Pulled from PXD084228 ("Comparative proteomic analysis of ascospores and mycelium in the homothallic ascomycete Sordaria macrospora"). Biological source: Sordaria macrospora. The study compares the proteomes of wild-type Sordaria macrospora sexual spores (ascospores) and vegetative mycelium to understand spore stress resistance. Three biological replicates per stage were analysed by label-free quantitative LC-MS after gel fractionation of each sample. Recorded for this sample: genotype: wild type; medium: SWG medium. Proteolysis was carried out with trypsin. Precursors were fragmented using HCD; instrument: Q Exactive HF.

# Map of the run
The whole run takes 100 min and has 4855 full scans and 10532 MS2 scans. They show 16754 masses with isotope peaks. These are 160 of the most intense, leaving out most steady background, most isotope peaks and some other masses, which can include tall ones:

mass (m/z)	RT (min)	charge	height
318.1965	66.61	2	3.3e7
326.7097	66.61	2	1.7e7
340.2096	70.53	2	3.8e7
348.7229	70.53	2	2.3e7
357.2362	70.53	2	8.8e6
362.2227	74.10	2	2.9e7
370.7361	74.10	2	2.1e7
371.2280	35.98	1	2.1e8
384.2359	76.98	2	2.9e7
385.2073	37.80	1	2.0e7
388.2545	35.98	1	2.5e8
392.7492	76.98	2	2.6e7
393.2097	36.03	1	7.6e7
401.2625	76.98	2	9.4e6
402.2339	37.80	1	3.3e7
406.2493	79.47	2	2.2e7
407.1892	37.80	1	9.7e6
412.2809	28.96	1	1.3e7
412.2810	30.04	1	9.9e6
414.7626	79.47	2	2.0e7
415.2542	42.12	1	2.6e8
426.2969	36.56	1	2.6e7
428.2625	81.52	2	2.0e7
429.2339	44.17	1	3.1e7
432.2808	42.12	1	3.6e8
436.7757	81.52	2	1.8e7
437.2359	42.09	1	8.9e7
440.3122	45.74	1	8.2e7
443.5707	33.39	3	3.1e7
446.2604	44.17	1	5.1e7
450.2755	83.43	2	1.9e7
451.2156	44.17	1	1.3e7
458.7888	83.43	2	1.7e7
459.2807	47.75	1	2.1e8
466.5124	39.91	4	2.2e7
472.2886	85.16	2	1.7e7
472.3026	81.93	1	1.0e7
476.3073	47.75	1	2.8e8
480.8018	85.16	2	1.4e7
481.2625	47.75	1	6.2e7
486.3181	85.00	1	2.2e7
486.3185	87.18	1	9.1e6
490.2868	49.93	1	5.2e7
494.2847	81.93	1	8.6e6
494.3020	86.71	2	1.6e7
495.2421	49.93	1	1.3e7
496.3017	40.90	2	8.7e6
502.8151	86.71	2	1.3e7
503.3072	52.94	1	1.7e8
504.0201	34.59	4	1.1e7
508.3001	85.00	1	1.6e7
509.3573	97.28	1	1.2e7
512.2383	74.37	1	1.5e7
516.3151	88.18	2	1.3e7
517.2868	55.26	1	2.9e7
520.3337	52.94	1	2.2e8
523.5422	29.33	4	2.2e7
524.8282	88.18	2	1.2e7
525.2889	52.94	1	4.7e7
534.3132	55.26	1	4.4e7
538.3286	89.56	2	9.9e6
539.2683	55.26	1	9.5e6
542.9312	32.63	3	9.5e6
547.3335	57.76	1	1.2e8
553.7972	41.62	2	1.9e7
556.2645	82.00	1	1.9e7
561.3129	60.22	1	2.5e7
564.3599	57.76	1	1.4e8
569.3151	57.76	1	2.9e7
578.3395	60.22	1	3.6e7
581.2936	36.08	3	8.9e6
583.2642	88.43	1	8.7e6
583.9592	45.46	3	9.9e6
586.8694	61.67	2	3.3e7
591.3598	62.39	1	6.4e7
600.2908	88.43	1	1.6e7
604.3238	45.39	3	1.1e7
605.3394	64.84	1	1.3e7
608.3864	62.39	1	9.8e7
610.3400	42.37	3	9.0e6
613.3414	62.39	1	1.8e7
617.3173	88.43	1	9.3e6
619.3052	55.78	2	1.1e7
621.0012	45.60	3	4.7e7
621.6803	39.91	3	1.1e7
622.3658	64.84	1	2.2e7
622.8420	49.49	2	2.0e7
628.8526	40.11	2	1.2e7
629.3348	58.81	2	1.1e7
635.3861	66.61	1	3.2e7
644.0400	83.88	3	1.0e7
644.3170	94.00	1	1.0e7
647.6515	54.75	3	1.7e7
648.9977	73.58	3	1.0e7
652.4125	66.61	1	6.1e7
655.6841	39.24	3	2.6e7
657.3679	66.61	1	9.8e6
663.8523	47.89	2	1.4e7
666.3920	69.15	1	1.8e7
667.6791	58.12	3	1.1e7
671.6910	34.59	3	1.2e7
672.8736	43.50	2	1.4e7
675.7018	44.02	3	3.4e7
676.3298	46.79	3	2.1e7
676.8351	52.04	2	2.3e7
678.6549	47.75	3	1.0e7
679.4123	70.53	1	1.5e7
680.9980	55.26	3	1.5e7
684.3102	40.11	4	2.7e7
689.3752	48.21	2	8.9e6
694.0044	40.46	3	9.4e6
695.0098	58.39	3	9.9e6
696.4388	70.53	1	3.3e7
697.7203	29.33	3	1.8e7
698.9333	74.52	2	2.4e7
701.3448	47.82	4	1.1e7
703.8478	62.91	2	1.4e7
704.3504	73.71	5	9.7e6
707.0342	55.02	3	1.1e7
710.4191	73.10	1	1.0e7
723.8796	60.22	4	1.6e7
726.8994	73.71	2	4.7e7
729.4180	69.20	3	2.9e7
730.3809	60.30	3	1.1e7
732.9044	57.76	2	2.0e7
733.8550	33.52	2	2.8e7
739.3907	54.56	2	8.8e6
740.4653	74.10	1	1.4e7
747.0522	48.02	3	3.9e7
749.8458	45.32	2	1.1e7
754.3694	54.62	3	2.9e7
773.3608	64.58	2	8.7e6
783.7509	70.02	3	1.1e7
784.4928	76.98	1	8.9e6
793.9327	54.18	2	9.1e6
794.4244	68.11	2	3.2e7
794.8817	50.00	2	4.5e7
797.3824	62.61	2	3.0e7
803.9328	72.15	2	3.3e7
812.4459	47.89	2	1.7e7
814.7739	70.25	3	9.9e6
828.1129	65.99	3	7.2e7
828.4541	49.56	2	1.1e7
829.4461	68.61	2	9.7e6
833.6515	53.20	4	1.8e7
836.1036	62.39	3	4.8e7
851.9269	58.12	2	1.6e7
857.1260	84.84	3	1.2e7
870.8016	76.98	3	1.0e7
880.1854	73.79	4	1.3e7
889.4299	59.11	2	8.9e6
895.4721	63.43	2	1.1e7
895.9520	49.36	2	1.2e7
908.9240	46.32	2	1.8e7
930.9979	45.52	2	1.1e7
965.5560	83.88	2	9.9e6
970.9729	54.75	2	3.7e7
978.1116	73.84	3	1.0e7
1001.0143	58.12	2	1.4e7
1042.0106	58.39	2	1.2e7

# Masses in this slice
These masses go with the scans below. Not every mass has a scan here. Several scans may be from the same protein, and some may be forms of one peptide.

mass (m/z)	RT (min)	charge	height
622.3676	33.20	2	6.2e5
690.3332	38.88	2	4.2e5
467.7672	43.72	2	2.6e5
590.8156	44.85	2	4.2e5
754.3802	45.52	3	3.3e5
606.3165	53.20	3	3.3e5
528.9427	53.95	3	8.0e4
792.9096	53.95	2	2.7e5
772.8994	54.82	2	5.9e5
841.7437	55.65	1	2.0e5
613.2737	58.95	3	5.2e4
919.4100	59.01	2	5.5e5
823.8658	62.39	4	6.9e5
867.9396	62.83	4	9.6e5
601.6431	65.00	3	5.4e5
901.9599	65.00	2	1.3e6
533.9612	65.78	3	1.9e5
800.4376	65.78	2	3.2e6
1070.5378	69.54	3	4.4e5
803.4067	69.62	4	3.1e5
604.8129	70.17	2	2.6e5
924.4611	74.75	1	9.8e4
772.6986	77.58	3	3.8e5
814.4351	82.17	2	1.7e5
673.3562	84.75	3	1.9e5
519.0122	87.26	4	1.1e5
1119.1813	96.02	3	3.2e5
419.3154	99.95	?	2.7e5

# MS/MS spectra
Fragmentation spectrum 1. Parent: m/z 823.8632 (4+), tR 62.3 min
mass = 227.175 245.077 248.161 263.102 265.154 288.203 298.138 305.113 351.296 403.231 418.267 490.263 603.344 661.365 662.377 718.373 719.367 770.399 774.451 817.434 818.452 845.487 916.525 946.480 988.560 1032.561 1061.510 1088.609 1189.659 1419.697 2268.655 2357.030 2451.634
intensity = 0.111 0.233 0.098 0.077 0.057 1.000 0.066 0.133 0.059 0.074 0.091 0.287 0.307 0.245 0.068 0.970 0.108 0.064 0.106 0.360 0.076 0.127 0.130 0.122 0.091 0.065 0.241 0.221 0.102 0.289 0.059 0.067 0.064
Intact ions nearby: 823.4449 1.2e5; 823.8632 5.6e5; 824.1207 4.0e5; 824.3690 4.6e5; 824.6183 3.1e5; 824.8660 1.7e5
Top hit: APSFDHLRDEDLDEDDFDVDEVDISDIR (confidence 90%)
Marked peaks:
- 288.203: y2
- 403.231: y3
- 490.263: y4
- 603.344: y5
- 718.373: y6
- 817.434: y7
- 946.480: y8
- 1061.510: y9
- 245.077: int(DE)
- 263.102: int(FD)

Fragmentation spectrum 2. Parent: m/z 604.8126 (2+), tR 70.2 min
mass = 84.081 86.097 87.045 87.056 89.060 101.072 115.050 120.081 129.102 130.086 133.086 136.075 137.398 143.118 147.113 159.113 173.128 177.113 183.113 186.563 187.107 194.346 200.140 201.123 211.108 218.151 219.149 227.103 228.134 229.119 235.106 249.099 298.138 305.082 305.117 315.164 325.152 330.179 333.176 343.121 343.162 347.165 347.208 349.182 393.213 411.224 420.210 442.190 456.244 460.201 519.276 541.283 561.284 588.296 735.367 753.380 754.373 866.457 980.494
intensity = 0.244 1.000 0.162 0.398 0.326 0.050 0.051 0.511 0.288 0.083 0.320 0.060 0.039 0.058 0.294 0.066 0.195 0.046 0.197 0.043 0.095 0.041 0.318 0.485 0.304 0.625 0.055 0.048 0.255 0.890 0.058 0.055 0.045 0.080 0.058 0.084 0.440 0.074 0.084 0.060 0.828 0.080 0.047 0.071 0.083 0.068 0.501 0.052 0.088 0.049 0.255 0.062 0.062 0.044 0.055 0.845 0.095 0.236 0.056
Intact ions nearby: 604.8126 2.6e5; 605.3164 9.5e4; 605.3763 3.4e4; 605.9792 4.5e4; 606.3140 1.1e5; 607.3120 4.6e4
Top hit: (+27.99)-SLNLFSVSDAK (confidence 85%)
Marked peaks:
- 147.113: y1
- 218.151: y2
- 333.176: y3
- 420.210: y4
- 519.276: y5
- 753.380: y7
- 866.457: y8
- 980.494: y9
- 229.119: b2
- 343.162: b3
- 456.244: b4
- 129.102: y1-H2O
- 130.086: y1-NH3
- 200.140: y2-H2O
- 588.296: y6-H2O
- 735.367: y7-H2O
- 211.108: b2-H2O
- 325.152: b3-H2O
- 201.123: a2
- 315.164: a3
- 159.113: int(SV-CO)
- 187.107: int(SV)
- 228.134: int(LN)
- 235.106: int(FS)
- 84.081: immonium K-NH3
- 86.097: immonium L/I
- 87.056: immonium N
- 120.081: immonium F

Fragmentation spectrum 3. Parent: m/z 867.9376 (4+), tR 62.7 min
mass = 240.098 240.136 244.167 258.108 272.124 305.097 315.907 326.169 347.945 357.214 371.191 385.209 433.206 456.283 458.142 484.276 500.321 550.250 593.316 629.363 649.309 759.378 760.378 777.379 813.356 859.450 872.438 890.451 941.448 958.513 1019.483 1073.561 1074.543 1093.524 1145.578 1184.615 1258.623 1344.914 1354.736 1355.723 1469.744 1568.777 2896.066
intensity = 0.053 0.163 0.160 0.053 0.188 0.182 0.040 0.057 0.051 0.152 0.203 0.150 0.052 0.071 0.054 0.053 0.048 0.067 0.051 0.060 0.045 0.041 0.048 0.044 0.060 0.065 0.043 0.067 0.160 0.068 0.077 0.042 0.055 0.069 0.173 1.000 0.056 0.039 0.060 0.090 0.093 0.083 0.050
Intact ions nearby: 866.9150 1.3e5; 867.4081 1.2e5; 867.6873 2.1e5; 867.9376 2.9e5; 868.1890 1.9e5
Top hit: EKYEVQLEQGYDAFVVVDGLPEVTEEQKPK as its M+2 isotope (confidence 75%) / EKYEVQLEQ(+0.98)GYDAFVVVDGLPEVTEEQKPK as its M+1 isotope (confidence 10%)
A deamidated peptide is hard to tell from a heavier isotope of the unmodified one.
Marked peaks for the first candidate:
- 244.167: y2
- 500.321: y4
- 629.363: y5
- 859.450: y7
- 958.513: y8
- 1184.615: y10
- 1354.736: y12
- 1469.744: y13
- 550.250: b4
- 649.309: b5
- 777.379: b6
- 890.451: b7
- 371.191: y6-NH3^2
- 240.136: b2-H2O
- 759.378: b6-H2O
- 872.438: b7-H2O
- 941.448: b16-NH3^2
- 240.098: int(EQ-H2O)
- 258.108: int(EQ)
- 272.124: int(VDG)
- 326.169: int(PEV)
- 385.209: int(VDGL)
- 433.206: int(DAFV)
- 760.378: b6-H2O M+1

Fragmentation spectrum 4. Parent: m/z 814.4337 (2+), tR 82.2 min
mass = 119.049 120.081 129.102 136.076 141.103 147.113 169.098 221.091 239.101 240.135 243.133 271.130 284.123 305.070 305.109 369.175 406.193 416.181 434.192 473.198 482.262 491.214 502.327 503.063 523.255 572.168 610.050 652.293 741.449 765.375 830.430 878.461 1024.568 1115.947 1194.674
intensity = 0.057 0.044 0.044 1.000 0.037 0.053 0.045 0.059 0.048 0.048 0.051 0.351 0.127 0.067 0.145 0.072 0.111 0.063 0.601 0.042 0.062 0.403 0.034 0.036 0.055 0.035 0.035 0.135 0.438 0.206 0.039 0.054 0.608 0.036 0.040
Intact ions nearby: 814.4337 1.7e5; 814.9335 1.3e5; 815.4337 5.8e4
Top hit: (+27.99)-EIYGLPADPAAELIK (confidence 90%)
Marked peaks:
- 147.113: y1
- 502.327: y4
- 741.449: y7
- 1024.568: y10
- 1194.674: y12
- 271.130: b2
- 434.192: b3
- 491.214: b4
- 129.102: y1-H2O
- 416.181: b3-H2O
- 243.133: a2
- 141.103: int(PA-CO)
- 169.098: int(PA)
- 221.091: int(YG)
- 240.135: int(PAA)
- 284.123: int(PAD)
- 369.175: int(PAAE)
- 482.262: int(PAAEL)
- 523.255: int(PADPAA)
- 136.076: immonium Y

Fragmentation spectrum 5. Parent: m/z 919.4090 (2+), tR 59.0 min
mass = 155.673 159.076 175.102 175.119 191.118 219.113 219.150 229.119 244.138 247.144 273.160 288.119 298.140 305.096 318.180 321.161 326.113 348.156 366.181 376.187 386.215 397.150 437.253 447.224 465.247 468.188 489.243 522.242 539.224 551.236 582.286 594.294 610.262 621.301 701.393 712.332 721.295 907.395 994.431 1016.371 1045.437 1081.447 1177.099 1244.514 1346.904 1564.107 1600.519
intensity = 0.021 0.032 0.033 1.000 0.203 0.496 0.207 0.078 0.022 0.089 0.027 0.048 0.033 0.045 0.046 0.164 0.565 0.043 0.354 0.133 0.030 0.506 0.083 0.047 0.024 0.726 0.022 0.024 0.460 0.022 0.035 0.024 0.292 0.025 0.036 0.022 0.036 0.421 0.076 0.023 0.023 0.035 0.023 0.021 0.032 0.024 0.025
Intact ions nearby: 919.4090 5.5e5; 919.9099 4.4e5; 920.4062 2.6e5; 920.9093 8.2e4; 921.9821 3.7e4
Top hit: FAFVEYSSPAEAAAAC(+47.98)R (confidence 90%)
Marked peaks:
- 175.119: y1
- 326.113: y2
- 397.150: y3
- 468.188: y4
- 539.224: y5
- 610.262: y6
- 907.395: y9
- 994.431: y10
- 1244.514: y12
- 219.113: b2
- 366.181: b3
- 465.247: b4
- 594.294: b5
- 721.295: y7-H2O
- 191.118: a2
- 437.253: a4
- 219.150: int(FV-CO)
- 229.119: int(VE)
- 247.144: int(FV)
- 298.140: int(PAE)
- 318.180: int(AFV)
- 376.187: int(FVE)
- 447.224: int(AFVE)

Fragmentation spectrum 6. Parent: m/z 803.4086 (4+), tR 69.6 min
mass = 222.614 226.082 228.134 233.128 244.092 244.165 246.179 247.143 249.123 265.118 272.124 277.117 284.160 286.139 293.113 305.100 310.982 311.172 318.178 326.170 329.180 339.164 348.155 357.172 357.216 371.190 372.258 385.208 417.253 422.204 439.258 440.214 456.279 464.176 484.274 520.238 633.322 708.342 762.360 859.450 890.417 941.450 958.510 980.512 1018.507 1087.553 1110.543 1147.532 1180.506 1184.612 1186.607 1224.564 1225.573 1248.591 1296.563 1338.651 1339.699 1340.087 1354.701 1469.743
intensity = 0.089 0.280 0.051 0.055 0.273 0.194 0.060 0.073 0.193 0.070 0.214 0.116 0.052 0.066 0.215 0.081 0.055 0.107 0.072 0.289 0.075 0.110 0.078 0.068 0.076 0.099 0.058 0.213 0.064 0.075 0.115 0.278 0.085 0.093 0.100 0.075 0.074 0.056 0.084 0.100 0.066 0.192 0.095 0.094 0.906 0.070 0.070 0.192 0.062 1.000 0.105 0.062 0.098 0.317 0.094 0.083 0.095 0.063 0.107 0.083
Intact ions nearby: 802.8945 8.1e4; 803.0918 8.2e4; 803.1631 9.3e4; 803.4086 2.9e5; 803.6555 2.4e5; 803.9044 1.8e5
Top hit: YEVQLEQGYDAFVVVDGLPEVTEEQKPK as its M+1 isotope (confidence 99%)
Marked peaks:
- 244.165: y2
- 372.258: y3
- 859.450: y7
- 958.510: y8
- 1087.553: y9
- 1184.612: y10
- 1354.701: y12
- 1469.743: y13
- 293.113: b2
- 520.238: b4
- 633.322: b5
- 762.360: b6
- 890.417: b7
- 1296.563: b11
- 371.190: y6-NH3^2
- 265.118: a2
- 272.124: int(VDG)
- 286.139: int(DGL)
- 318.178: int(AFV)
- 326.170: int(PEV)
- 339.164: int(EVQ-H2O)
- 357.172: int(EVQ)
- 385.208: int(VDGL)
- 464.176: int(QGYD)

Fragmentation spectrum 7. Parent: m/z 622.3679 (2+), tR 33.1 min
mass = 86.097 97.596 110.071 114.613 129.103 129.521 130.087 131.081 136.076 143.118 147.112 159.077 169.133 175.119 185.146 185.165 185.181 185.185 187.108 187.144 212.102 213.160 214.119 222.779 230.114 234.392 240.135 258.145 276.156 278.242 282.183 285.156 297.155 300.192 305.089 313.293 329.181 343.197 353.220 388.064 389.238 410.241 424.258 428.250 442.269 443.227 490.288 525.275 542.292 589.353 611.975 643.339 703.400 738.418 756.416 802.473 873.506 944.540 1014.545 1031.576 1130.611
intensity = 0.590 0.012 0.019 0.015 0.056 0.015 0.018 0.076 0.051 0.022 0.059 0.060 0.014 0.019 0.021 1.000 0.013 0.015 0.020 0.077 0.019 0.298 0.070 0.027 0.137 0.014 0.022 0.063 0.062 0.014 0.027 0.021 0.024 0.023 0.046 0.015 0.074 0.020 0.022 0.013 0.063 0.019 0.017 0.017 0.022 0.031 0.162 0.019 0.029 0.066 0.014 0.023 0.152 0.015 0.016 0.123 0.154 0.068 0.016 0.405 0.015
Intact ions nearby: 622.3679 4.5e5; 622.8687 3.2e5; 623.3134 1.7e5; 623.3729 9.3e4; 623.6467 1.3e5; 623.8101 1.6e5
Top hit: LVSAAVNVTLEK (confidence 99%)
Marked peaks:
- 147.112: y1
- 276.156: y2
- 389.238: y3
- 490.288: y4
- 589.353: y5
- 703.400: y6
- 802.473: y7
- 873.506: y8
- 944.540: y9
- 1031.576: y10
- 213.160: b2
- 300.192: b3
- 442.269: b5
- 129.103: y1-H2O
- 130.087: y1-NH3
- 258.145: y2-H2O
- 343.197: y6-H2O^2
- 428.250: y8-H2O^2
- 1014.545: y10-NH3
- 282.183: b3-H2O
- 353.220: b4-H2O
- 424.258: b5-H2O
- 185.165: a2
- 131.081: int(SA-CO)
- 159.077: int(SA)
- 187.108: int(VS)
- 212.102: int(SAA-H2O)
- 214.119: int(VN)
- 230.114: int(SAA)
- 285.156: int(AVN)
- 329.181: int(VSAA)
- 86.097: immonium L/I

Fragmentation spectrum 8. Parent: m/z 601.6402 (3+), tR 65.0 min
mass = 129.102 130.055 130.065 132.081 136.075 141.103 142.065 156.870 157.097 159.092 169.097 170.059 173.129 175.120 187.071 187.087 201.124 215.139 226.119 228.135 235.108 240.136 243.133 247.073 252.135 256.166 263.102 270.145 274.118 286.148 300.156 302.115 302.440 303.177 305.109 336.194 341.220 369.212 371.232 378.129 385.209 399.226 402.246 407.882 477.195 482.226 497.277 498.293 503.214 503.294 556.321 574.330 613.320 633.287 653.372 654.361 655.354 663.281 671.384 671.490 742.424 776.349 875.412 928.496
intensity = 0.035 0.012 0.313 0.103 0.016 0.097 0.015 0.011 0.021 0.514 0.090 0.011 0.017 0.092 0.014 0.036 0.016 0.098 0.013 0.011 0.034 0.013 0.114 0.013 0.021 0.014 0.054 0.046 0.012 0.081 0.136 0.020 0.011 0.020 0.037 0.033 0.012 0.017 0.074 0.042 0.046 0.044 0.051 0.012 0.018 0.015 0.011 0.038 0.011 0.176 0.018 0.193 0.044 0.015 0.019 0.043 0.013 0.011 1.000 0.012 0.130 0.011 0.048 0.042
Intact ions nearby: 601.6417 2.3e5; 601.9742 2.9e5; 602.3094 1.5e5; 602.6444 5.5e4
Top hit: IEGVVDFDWAPATVQR (confidence 99%)
Marked peaks:
- 175.120: y1
- 303.177: y2
- 402.246: y3
- 503.294: y4
- 574.330: y5
- 671.384: y6
- 336.194: y6^2
- 742.424: y7
- 928.496: y8
- 243.133: b2
- 300.156: b3
- 399.226: b4
- 498.293: b5
- 613.320: b6
- 875.412: b8
- 286.148: y2-NH3
- 556.321: y5-H2O
- 653.372: y6-H2O
- 654.361: y6-NH3
- 215.139: a2
- 129.102: int(GV-CO)
- 141.103: int(AP-CO)
- 157.097: int(GV)
- 169.097: int(AP)
- 173.129: int(TV-CO)
- 187.071: int(EG)
- 201.124: int(TV)
- 228.135: int(VQ)
- 235.108: int(DF-CO)
- 240.136: int(APA)
- 252.135: int(PAT-H2O)
- 256.166: int(GVV)
- 263.102: int(DF)
- 270.145: int(PAT)
- 274.118: int(DW-CO)
- 302.115: int(DW)
- 369.212: int(PATV)
- 378.129: int(DFD)
- 385.209: int(EGVV)
- 477.195: int(VDFD)
- 159.092: immonium W

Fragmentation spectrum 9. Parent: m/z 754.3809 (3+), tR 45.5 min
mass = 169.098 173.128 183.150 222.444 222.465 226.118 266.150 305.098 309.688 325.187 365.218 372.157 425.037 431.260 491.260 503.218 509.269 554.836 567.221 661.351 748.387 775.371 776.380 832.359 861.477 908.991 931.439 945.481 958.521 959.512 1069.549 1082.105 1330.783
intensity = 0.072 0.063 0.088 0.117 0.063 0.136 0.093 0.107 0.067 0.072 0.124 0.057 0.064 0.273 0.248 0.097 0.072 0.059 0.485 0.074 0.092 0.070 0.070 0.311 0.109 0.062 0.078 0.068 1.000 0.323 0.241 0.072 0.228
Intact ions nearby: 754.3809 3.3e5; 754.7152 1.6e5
Top hit: M(+15.99)SFNAPPAVGSVQPLSTEGQVK as its M+1 isotope (confidence 90%)
Marked peaks:
- 431.260: y4
- 661.351: y6
- 748.387: y7
- 861.477: y8
- 958.521: y9
- 567.221: b5
- 832.359: b8
- 931.439: b9
- 1069.549: y10-NH3
- 169.098: int(AP)
- 226.118: int(QP)
- 266.150: int(APP)
- 325.187: int(VQP)
- 365.218: int(PPAV)
- 509.269: int(PPAVGS)

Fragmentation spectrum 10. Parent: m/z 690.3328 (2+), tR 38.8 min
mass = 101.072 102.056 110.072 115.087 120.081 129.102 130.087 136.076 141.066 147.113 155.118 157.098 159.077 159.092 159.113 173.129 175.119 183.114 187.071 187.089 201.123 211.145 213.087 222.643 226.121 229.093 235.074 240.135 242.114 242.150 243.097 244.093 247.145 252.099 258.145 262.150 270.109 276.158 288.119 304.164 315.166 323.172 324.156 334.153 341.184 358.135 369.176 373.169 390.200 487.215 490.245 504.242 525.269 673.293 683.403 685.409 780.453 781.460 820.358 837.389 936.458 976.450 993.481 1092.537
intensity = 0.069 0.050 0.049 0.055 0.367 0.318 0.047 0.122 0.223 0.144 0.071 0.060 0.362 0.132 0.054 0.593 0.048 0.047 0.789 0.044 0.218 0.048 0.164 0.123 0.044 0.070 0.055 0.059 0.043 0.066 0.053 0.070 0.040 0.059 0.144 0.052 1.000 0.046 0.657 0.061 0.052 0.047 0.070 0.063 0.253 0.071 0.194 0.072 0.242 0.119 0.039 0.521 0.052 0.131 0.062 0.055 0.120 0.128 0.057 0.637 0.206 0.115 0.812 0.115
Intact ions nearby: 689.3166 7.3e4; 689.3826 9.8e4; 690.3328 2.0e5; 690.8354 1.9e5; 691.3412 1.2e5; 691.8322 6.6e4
Top hit: GETVGVFWNNEK (confidence 99%)
Marked peaks:
- 147.113: y1
- 276.158: y2
- 390.200: y3
- 504.242: y4
- 837.389: y6
- 936.458: y7
- 993.481: y8
- 187.071: b2
- 288.119: b3
- 129.102: y1-H2O
- 130.087: y1-NH3
- 258.145: y2-H2O
- 373.169: y3-NH3
- 487.215: y4-NH3
- 673.293: y5-NH3
- 820.358: y6-NH3
- 976.450: y8-NH3
- 270.109: b3-H2O
- 369.176: b4-H2O
- 525.269: b6-H2O
- 159.077: a2
- 157.098: int(VG)
- 173.129: int(TV-CO)
- 183.114: int(TV-H2O)
- 201.123: int(TV)
- 229.093: int(NN)
- 244.093: int(NE)
- 247.145: int(VF)
- 304.164: int(GVF)
- 334.153: int(FW)
- 358.135: int(NNE)
- 490.245: int(GVFW)
- 102.056: immonium E
- 120.081: immonium F
- 159.092: immonium W

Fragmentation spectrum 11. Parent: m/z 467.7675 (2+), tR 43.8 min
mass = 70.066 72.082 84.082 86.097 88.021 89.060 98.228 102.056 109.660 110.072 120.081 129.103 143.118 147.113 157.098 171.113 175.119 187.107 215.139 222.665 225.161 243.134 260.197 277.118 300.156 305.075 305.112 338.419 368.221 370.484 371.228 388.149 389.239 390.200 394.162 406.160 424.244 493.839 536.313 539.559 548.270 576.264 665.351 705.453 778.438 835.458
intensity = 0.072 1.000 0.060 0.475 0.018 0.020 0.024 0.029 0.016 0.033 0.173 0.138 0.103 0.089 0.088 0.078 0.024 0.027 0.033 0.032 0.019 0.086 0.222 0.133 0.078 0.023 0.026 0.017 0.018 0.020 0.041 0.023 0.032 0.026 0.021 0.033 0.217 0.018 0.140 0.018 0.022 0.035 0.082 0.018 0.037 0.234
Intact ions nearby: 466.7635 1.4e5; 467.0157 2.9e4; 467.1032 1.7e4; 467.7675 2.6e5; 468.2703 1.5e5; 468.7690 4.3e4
Top hit: VGLEFELK (confidence 99%)
Marked peaks:
- 147.113: y1
- 260.197: y2
- 389.239: y3
- 536.313: y4
- 665.351: y5
- 778.438: y6
- 835.458: y7
- 157.098: b2
- 371.228: y3-H2O
- 129.103: a2
- 143.118: int(GL-CO)
- 171.113: int(GL)
- 215.139: int(LE-CO)
- 243.134: int(LE)
- 277.118: int(EF)
- 300.156: int(GLE)
- 388.149: int(EFE-H2O)
- 390.200: int(LEF)
- 406.160: int(EFE)
- 72.082: immonium V
- 84.082: immonium K-NH3
- 86.097: immonium L/I
- 102.056: immonium E
- 120.081: immonium F

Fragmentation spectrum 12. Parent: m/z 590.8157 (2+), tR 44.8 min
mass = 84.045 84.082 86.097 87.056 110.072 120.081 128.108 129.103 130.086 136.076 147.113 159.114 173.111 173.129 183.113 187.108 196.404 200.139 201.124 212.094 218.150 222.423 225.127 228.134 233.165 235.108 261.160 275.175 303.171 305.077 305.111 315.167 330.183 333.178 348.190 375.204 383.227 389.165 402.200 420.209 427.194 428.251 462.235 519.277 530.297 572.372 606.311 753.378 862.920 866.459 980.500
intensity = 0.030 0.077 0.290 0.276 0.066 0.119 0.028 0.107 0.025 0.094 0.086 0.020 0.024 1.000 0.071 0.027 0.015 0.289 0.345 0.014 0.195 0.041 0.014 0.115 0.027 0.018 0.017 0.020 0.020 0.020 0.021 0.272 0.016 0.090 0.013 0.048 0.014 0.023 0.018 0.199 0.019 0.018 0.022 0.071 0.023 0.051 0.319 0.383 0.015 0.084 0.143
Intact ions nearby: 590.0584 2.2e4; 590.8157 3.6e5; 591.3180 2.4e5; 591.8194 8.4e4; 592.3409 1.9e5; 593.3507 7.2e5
Against scan 2, this peptide measures about 27.99 Da lighter. Shared peaks include that scan's y1, y2, y3, y4, y5, y7, y8 and y9. Moved by the same mass: that scan's b2 to 201.124, b3 to 315.167, b4 to 428.251.
Top hit: SLNLFSVSDAK (confidence 99%)
Marked peaks:
- 147.113: y1
- 218.150: y2
- 333.178: y3
- 420.209: y4
- 519.277: y5
- 606.311: y6
- 753.378: y7
- 866.459: y8
- 980.500: y9
- 201.124: b2
- 315.167: b3
- 428.251: b4
- 129.103: y1-H2O
- 130.086: y1-NH3
- 200.139: y2-H2O
- 402.200: y4-H2O
- 183.113: b2-H2O
- 173.129: a2
- 159.114: int(SV-CO)
- 187.108: int(SV)
- 228.134: int(LN)
- 233.165: int(LF-CO)
- 235.108: int(FS)
- 261.160: int(LF)
- 330.183: int(LFS-H2O)
- 348.190: int(LFS)
- 375.204: int(NLF)
- 389.165: int(SVSD)
- 462.235: int(NLFS)
- 84.082: immonium K-NH3
- 86.097: immonium L/I
- 87.056: immonium N
- 120.081: immonium F

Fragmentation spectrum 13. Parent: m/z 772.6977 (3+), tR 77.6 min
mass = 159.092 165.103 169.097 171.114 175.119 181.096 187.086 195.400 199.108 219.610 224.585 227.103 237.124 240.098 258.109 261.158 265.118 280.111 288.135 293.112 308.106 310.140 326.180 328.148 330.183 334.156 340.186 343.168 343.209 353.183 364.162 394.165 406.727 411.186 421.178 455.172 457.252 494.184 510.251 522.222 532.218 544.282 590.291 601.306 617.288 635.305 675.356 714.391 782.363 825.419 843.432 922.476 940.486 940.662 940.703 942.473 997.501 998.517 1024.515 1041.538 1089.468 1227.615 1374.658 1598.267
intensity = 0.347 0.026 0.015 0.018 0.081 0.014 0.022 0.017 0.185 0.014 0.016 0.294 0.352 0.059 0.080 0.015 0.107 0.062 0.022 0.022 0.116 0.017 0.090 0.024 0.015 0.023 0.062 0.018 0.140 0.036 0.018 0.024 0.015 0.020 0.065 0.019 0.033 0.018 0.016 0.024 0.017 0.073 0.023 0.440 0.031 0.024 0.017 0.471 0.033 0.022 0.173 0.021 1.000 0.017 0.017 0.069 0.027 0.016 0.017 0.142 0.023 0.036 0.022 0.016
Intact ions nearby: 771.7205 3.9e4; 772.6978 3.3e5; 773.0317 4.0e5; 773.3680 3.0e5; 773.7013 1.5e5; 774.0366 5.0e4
Top hit: TYEQLFC(+57.02)FWTPEIGSNPAR (confidence 99%)
Marked peaks:
- 175.119: y1
- 343.209: y3
- 457.252: y4
- 544.282: y5
- 601.306: y6
- 714.391: y7
- 843.432: y8
- 940.486: y9
- 1041.538: y10
- 1227.615: y11
- 265.118: b2
- 394.165: b3
- 522.222: b4
- 635.305: b5
- 782.363: b6
- 1089.468: b8
- 326.180: y3-NH3
- 825.419: y8-H2O
- 922.476: y9-H2O
- 1024.515: y10-NH3
- 617.288: b5-H2O
- 237.124: a2
- 169.097: int(PA)
- 171.114: int(IG)
- 181.096: int(TP-H2O)
- 199.108: int(TP)
- 227.103: int(PE)
- 240.098: int(EQ-H2O)
- 258.109: int(EQ)
- 261.158: int(LF)
- 280.111: int(FC(+57.02)-CO)
- 288.135: int(WT)
- 293.112: int(YE)
- 308.106: int(FC(+57.02))
- 310.140: int(TPE-H2O)
- 328.148: int(TPE)
- 334.156: int(FW)
- 340.186: int(PEI)
- 455.172: int(FC(+57.02)F)
- 494.184: int(C(+57.02)FW)
- 159.092: immonium W

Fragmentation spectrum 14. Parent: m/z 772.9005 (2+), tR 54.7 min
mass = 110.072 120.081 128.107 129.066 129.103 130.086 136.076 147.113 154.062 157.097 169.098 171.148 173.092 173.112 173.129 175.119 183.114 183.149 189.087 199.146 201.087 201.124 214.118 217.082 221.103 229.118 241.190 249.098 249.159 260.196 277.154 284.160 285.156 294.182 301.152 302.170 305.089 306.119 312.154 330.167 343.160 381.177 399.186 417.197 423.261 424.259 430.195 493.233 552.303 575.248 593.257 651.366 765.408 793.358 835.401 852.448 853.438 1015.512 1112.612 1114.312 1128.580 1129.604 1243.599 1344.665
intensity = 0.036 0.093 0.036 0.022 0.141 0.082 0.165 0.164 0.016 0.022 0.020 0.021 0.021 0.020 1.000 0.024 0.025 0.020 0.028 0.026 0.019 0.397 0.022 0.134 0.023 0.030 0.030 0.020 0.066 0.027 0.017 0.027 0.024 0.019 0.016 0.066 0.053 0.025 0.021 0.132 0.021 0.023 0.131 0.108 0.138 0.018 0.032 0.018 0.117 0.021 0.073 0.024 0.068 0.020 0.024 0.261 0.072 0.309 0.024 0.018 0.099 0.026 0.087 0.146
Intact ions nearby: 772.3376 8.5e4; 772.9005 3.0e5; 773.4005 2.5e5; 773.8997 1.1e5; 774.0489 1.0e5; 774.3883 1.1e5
Top hit: SITDLYSNVEYIK (confidence 99%)
Marked peaks:
- 147.113: y1
- 260.196: y2
- 423.261: y3
- 552.303: y4
- 651.366: y5
- 765.408: y6
- 852.448: y7
- 1015.512: y8
- 1128.580: y9
- 1243.599: y10
- 1344.665: y11
- 201.124: b2
- 302.170: b3
- 417.197: b4
- 129.103: y1-H2O
- 130.086: y1-NH3
- 183.114: b2-H2O
- 284.160: b3-H2O
- 399.186: b4-H2O
- 173.129: a2
- 189.087: int(TD-CO)
- 214.118: int(NV)
- 217.082: int(TD)
- 229.118: int(DL)
- 249.159: int(LY-CO)
- 277.154: int(LY)
- 301.152: int(SNV)
- 312.154: int(ITD-H2O)
- 330.167: int(ITD)
- 343.160: int(NVE)
- 430.195: int(SNVE)
- 136.076: immonium Y

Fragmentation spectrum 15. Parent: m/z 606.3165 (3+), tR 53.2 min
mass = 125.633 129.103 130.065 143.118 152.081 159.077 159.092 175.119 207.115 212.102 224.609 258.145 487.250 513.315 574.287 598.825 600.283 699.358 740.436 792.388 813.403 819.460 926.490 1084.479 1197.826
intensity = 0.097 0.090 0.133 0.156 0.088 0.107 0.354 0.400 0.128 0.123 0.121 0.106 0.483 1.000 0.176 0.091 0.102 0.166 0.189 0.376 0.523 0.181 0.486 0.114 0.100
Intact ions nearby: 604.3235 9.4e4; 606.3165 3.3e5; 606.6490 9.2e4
Top hit: FAHPFVNLVAFSPNEK (confidence 90%)
Marked peaks:
- 487.250: y4
- 574.287: y5
- 792.388: y7
- 600.283: b5
- 699.358: b6
- 813.403: b7
- 926.490: b8
- 129.103: y1-H2O
- 258.145: y2-H2O
- 212.102: int(PN)

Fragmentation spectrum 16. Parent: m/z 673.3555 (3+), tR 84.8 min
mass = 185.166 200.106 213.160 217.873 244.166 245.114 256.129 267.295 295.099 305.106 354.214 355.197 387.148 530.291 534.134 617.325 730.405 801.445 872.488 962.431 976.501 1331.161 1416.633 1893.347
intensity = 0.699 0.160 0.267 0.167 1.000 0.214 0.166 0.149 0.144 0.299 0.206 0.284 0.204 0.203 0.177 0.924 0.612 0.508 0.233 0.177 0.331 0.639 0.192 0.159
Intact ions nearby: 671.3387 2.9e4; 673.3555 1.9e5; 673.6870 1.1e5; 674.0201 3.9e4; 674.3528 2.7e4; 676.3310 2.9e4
Top hit: IVDGDVFSELAAALSSAQPK (confidence 90%)
Marked peaks:
- 244.166: y2
- 530.291: y5
- 617.325: y6
- 730.405: y7
- 801.445: y8
- 872.488: y9
- 213.160: b2
- 962.431: b9
- 354.214: y3-H2O
- 355.197: y3-NH3
- 185.166: a2
- 387.148: int(VDGD)

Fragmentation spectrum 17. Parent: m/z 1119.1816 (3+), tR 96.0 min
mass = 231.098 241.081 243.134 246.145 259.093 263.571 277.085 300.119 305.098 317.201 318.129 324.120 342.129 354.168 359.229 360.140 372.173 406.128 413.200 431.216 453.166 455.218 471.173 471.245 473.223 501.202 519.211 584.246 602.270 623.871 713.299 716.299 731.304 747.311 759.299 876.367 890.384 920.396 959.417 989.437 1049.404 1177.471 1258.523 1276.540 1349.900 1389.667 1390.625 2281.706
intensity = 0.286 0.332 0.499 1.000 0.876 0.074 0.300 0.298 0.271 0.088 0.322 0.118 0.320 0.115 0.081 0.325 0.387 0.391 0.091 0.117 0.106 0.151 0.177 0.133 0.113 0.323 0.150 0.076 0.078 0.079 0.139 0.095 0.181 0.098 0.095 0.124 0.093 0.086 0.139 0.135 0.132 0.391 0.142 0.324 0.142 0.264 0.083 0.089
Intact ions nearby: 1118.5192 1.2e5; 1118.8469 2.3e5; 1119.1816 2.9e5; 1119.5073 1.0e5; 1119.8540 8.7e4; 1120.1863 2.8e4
Top hit: TSELSTDGEEQVIEEIM(+15.99)EEVLEETEEIVQ as its M+2 isotope (confidence 90%)
Marked peaks:
- 246.145: y2
- 359.229: y3
- 318.129: b3
- 431.216: b4
- 920.396: b9
- 1177.471: b11
- 1276.540: b12
- 471.245: y4-NH3
- 959.417: y8-NH3
- 300.119: b3-H2O
- 413.200: b4-H2O
- 716.299: b7-H2O
- 1258.523: b12-H2O
- 342.129: int(EET-H2O)
- 354.168: int(IEE-H2O)
- 360.140: int(EET)
- 372.173: int(IEE)
- 406.128: int(M(+15.99)EE)
- 473.223: int(LEET)
- 519.211: int(EEIM(+15.99))

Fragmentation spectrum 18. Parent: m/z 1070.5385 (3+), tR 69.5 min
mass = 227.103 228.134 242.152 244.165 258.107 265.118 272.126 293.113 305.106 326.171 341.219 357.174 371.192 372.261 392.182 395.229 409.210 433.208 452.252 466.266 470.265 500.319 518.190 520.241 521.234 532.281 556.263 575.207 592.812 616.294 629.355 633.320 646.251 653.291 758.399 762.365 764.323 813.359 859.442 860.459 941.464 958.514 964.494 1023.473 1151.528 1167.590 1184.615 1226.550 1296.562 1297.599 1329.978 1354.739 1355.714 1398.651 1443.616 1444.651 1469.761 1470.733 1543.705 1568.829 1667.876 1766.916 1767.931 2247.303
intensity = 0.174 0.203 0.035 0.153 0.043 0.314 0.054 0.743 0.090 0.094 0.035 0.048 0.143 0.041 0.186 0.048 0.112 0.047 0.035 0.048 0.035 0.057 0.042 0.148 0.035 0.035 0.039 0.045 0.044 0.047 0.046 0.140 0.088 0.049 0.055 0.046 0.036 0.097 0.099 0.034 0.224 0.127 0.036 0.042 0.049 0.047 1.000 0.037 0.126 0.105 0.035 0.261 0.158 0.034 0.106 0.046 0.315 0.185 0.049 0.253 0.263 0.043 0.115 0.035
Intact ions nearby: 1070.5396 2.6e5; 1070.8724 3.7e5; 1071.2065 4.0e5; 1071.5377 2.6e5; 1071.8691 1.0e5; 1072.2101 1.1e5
Top hit: YEVQLEQGYDAFVVVDGLPEVTEEQKPK (confidence 99%)
Marked peaks:
- 244.165: y2
- 372.261: y3
- 500.319: y4
- 629.355: y5
- 758.399: y6
- 859.442: y7
- 958.514: y8
- 1184.615: y10
- 592.812: y10^2
- 1354.739: y12
- 1469.761: y13
- 1568.829: y14
- 1667.876: y15
- 293.113: b2
- 392.182: b3
- 520.241: b4
- 633.320: b5
- 762.365: b6
- 1296.562: b11
- 1443.616: b12
- 242.152: y4-NH3^2
- 371.192: y6-NH3^2
- 1167.590: y10-NH3
- 616.294: b5-NH3
- 265.118: a2
- 227.103: int(PE)
- 228.134: int(VQ)
- 258.107: int(EQ)
- 272.126: int(VDG)
- 326.171: int(PEV)
- 341.219: int(VQL)
- 357.174: int(EVQ)
- 433.208: int(DAFV)
- 556.263: int(PEVTE)

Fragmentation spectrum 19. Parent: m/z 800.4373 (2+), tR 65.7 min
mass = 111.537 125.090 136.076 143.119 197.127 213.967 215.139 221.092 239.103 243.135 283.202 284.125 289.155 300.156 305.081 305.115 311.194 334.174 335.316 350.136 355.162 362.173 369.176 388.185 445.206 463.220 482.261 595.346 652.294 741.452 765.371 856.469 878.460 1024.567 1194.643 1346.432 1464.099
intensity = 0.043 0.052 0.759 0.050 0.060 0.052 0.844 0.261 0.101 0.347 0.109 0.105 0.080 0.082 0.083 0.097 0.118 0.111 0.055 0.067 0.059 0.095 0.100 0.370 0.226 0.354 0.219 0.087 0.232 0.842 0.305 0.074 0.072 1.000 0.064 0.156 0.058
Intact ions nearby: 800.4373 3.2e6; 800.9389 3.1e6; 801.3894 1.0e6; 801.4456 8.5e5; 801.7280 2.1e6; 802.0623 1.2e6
Compared with scan 4, this peptide measures about 27.99 Da lighter. The peaks in common include scan 4's y7 and y10. Moved by the same mass: that scan's b2 to 243.135, b4 to 463.220.
Top hit: EIYGLPADPAAELIK (confidence 90%)
Marked peaks:
- 741.452: y7
- 1024.567: y10
- 243.135: b2
- 463.220: b4
- 388.185: b3-H2O
- 445.206: b4-H2O
- 215.139: a2
- 221.092: int(YG)
- 284.125: int(PAD)
- 334.174: int(IYG)
- 355.162: int(ADPA)
- 369.176: int(PAAE)
- 482.261: int(PAAEL)
- 595.346: int(PAAELI)
- 136.076: immonium Y

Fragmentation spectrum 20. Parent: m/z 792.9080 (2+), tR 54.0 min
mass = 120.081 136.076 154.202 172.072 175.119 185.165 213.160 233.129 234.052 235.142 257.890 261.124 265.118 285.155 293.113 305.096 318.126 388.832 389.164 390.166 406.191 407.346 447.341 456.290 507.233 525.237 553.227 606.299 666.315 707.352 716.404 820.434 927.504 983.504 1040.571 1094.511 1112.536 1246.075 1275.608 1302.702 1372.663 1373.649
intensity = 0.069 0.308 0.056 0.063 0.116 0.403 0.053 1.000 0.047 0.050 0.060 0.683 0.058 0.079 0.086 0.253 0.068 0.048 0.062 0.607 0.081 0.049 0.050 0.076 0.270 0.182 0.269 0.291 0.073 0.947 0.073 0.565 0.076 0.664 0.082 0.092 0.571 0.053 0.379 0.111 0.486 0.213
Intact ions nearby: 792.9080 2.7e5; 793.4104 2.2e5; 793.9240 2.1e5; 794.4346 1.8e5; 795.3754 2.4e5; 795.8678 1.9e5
Top hit: LVPYEYLTVTAC(+57.02)R (confidence 99%)
Marked peaks:
- 175.119: y1
- 406.191: y3
- 507.233: y4
- 606.299: y5
- 707.352: y6
- 820.434: y7
- 983.504: y8
- 1112.536: y9
- 1275.608: y10
- 1372.663: y11
- 213.160: b2
- 318.126: y2-NH3
- 389.164: y3-NH3
- 1094.511: y9-H2O
- 185.165: a2
- 233.129: int(PY-CO)
- 261.124: int(PY)
- 265.118: int(YE-CO)
- 293.113: int(YE)
- 390.166: int(PYE)
- 553.227: int(PYEY)
- 666.315: int(PYEYL)
- 136.076: immonium Y

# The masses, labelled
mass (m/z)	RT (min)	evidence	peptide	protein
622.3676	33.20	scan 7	LVSAAVNVTLEK	Uncharacterized protein (A0A8S9A3L2)
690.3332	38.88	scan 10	GETVGVFWNNEK	PRT1
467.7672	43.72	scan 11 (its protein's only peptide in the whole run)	VGLEFELK	UBX domain-containing protein (A0A8S8ZTB5) (rests on one peptide)
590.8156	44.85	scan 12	SLNLFSVSDAK	PRT1
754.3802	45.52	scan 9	M(+15.99)SFNAPPAVGSVQPLSTEGQVK as its M+1 isotope	Uncharacterized protein (A0A8S9A3L2)
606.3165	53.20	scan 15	FAHPFVNLVAFSPNEK	PRT1
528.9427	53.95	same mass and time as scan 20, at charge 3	LVPYEYLTVTAC(+57.02)R	Uncharacterized protein (A0A8S9A3L2)
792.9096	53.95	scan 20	LVPYEYLTVTAC(+57.02)R	Uncharacterized protein (A0A8S9A3L2)
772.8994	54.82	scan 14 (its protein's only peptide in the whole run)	SITDLYSNVEYIK	Alkaline phosphatase (A0A8S9A3T7) (rests on one peptide)
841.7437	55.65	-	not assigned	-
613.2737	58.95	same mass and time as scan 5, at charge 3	FAFVEYSSPAEAAAAC(+47.98)R	PRT1
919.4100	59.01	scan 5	FAFVEYSSPAEAAAAC(+47.98)R	PRT1
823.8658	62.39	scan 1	APSFDHLRDEDLDEDDFDVDEVDISDIR	PRT1
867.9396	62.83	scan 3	EKYEVQLEQGYDAFVVVDGLPEVTEEQKPK as its M+2 isotope (uncertain)	PRT1
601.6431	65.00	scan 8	IEGVVDFDWAPATVQR	PRT1
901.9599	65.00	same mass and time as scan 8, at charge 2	IEGVVDFDWAPATVQR	PRT1
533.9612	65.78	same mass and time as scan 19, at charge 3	EIYGLPADPAAELIK	PRT1
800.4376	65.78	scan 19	EIYGLPADPAAELIK	PRT1
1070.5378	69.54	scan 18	YEVQLEQGYDAFVVVDGLPEVTEEQKPK	PRT1
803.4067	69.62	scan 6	YEVQLEQGYDAFVVVDGLPEVTEEQKPK as its M+1 isotope	PRT1
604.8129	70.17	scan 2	(+27.99)-SLNLFSVSDAK	PRT1
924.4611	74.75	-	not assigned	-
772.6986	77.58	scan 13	TYEQLFC(+57.02)FWTPEIGSNPAR	PRT1
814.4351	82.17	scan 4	(+27.99)-EIYGLPADPAAELIK	PRT1
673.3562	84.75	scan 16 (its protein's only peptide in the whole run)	IVDGDVFSELAAALSSAQPK	Uncharacterized protein (A0A8S8ZIA6) (rests on one peptide)
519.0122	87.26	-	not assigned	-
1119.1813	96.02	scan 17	TSELSTDGEEQVIEEIM(+15.99)EEVLEETEEIVQ as its M+2 isotope	PRT1
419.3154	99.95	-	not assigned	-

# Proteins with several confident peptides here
- Scans 1, 2, 3, 4, 5, 6, 8, 10, 12, 13, 15, 17, 18 and 19: 11 peptides of Eukaryotic translation initiation factor 3 subunit B (PRT1, A0A8S9A3D2). These scans cover residues 2-59, 92-108, 176-187, 235-250, 332-347, 352-370, 384-394, 680-694 and 697-725 of its 725 residues.
- Scans 7, 9 and 20: 3 peptides of Uncharacterized protein (SMACR_01844, A0A8S9A3L2). These scans cover residues 181-193, 581-592 and 664-685 of its 689 residues.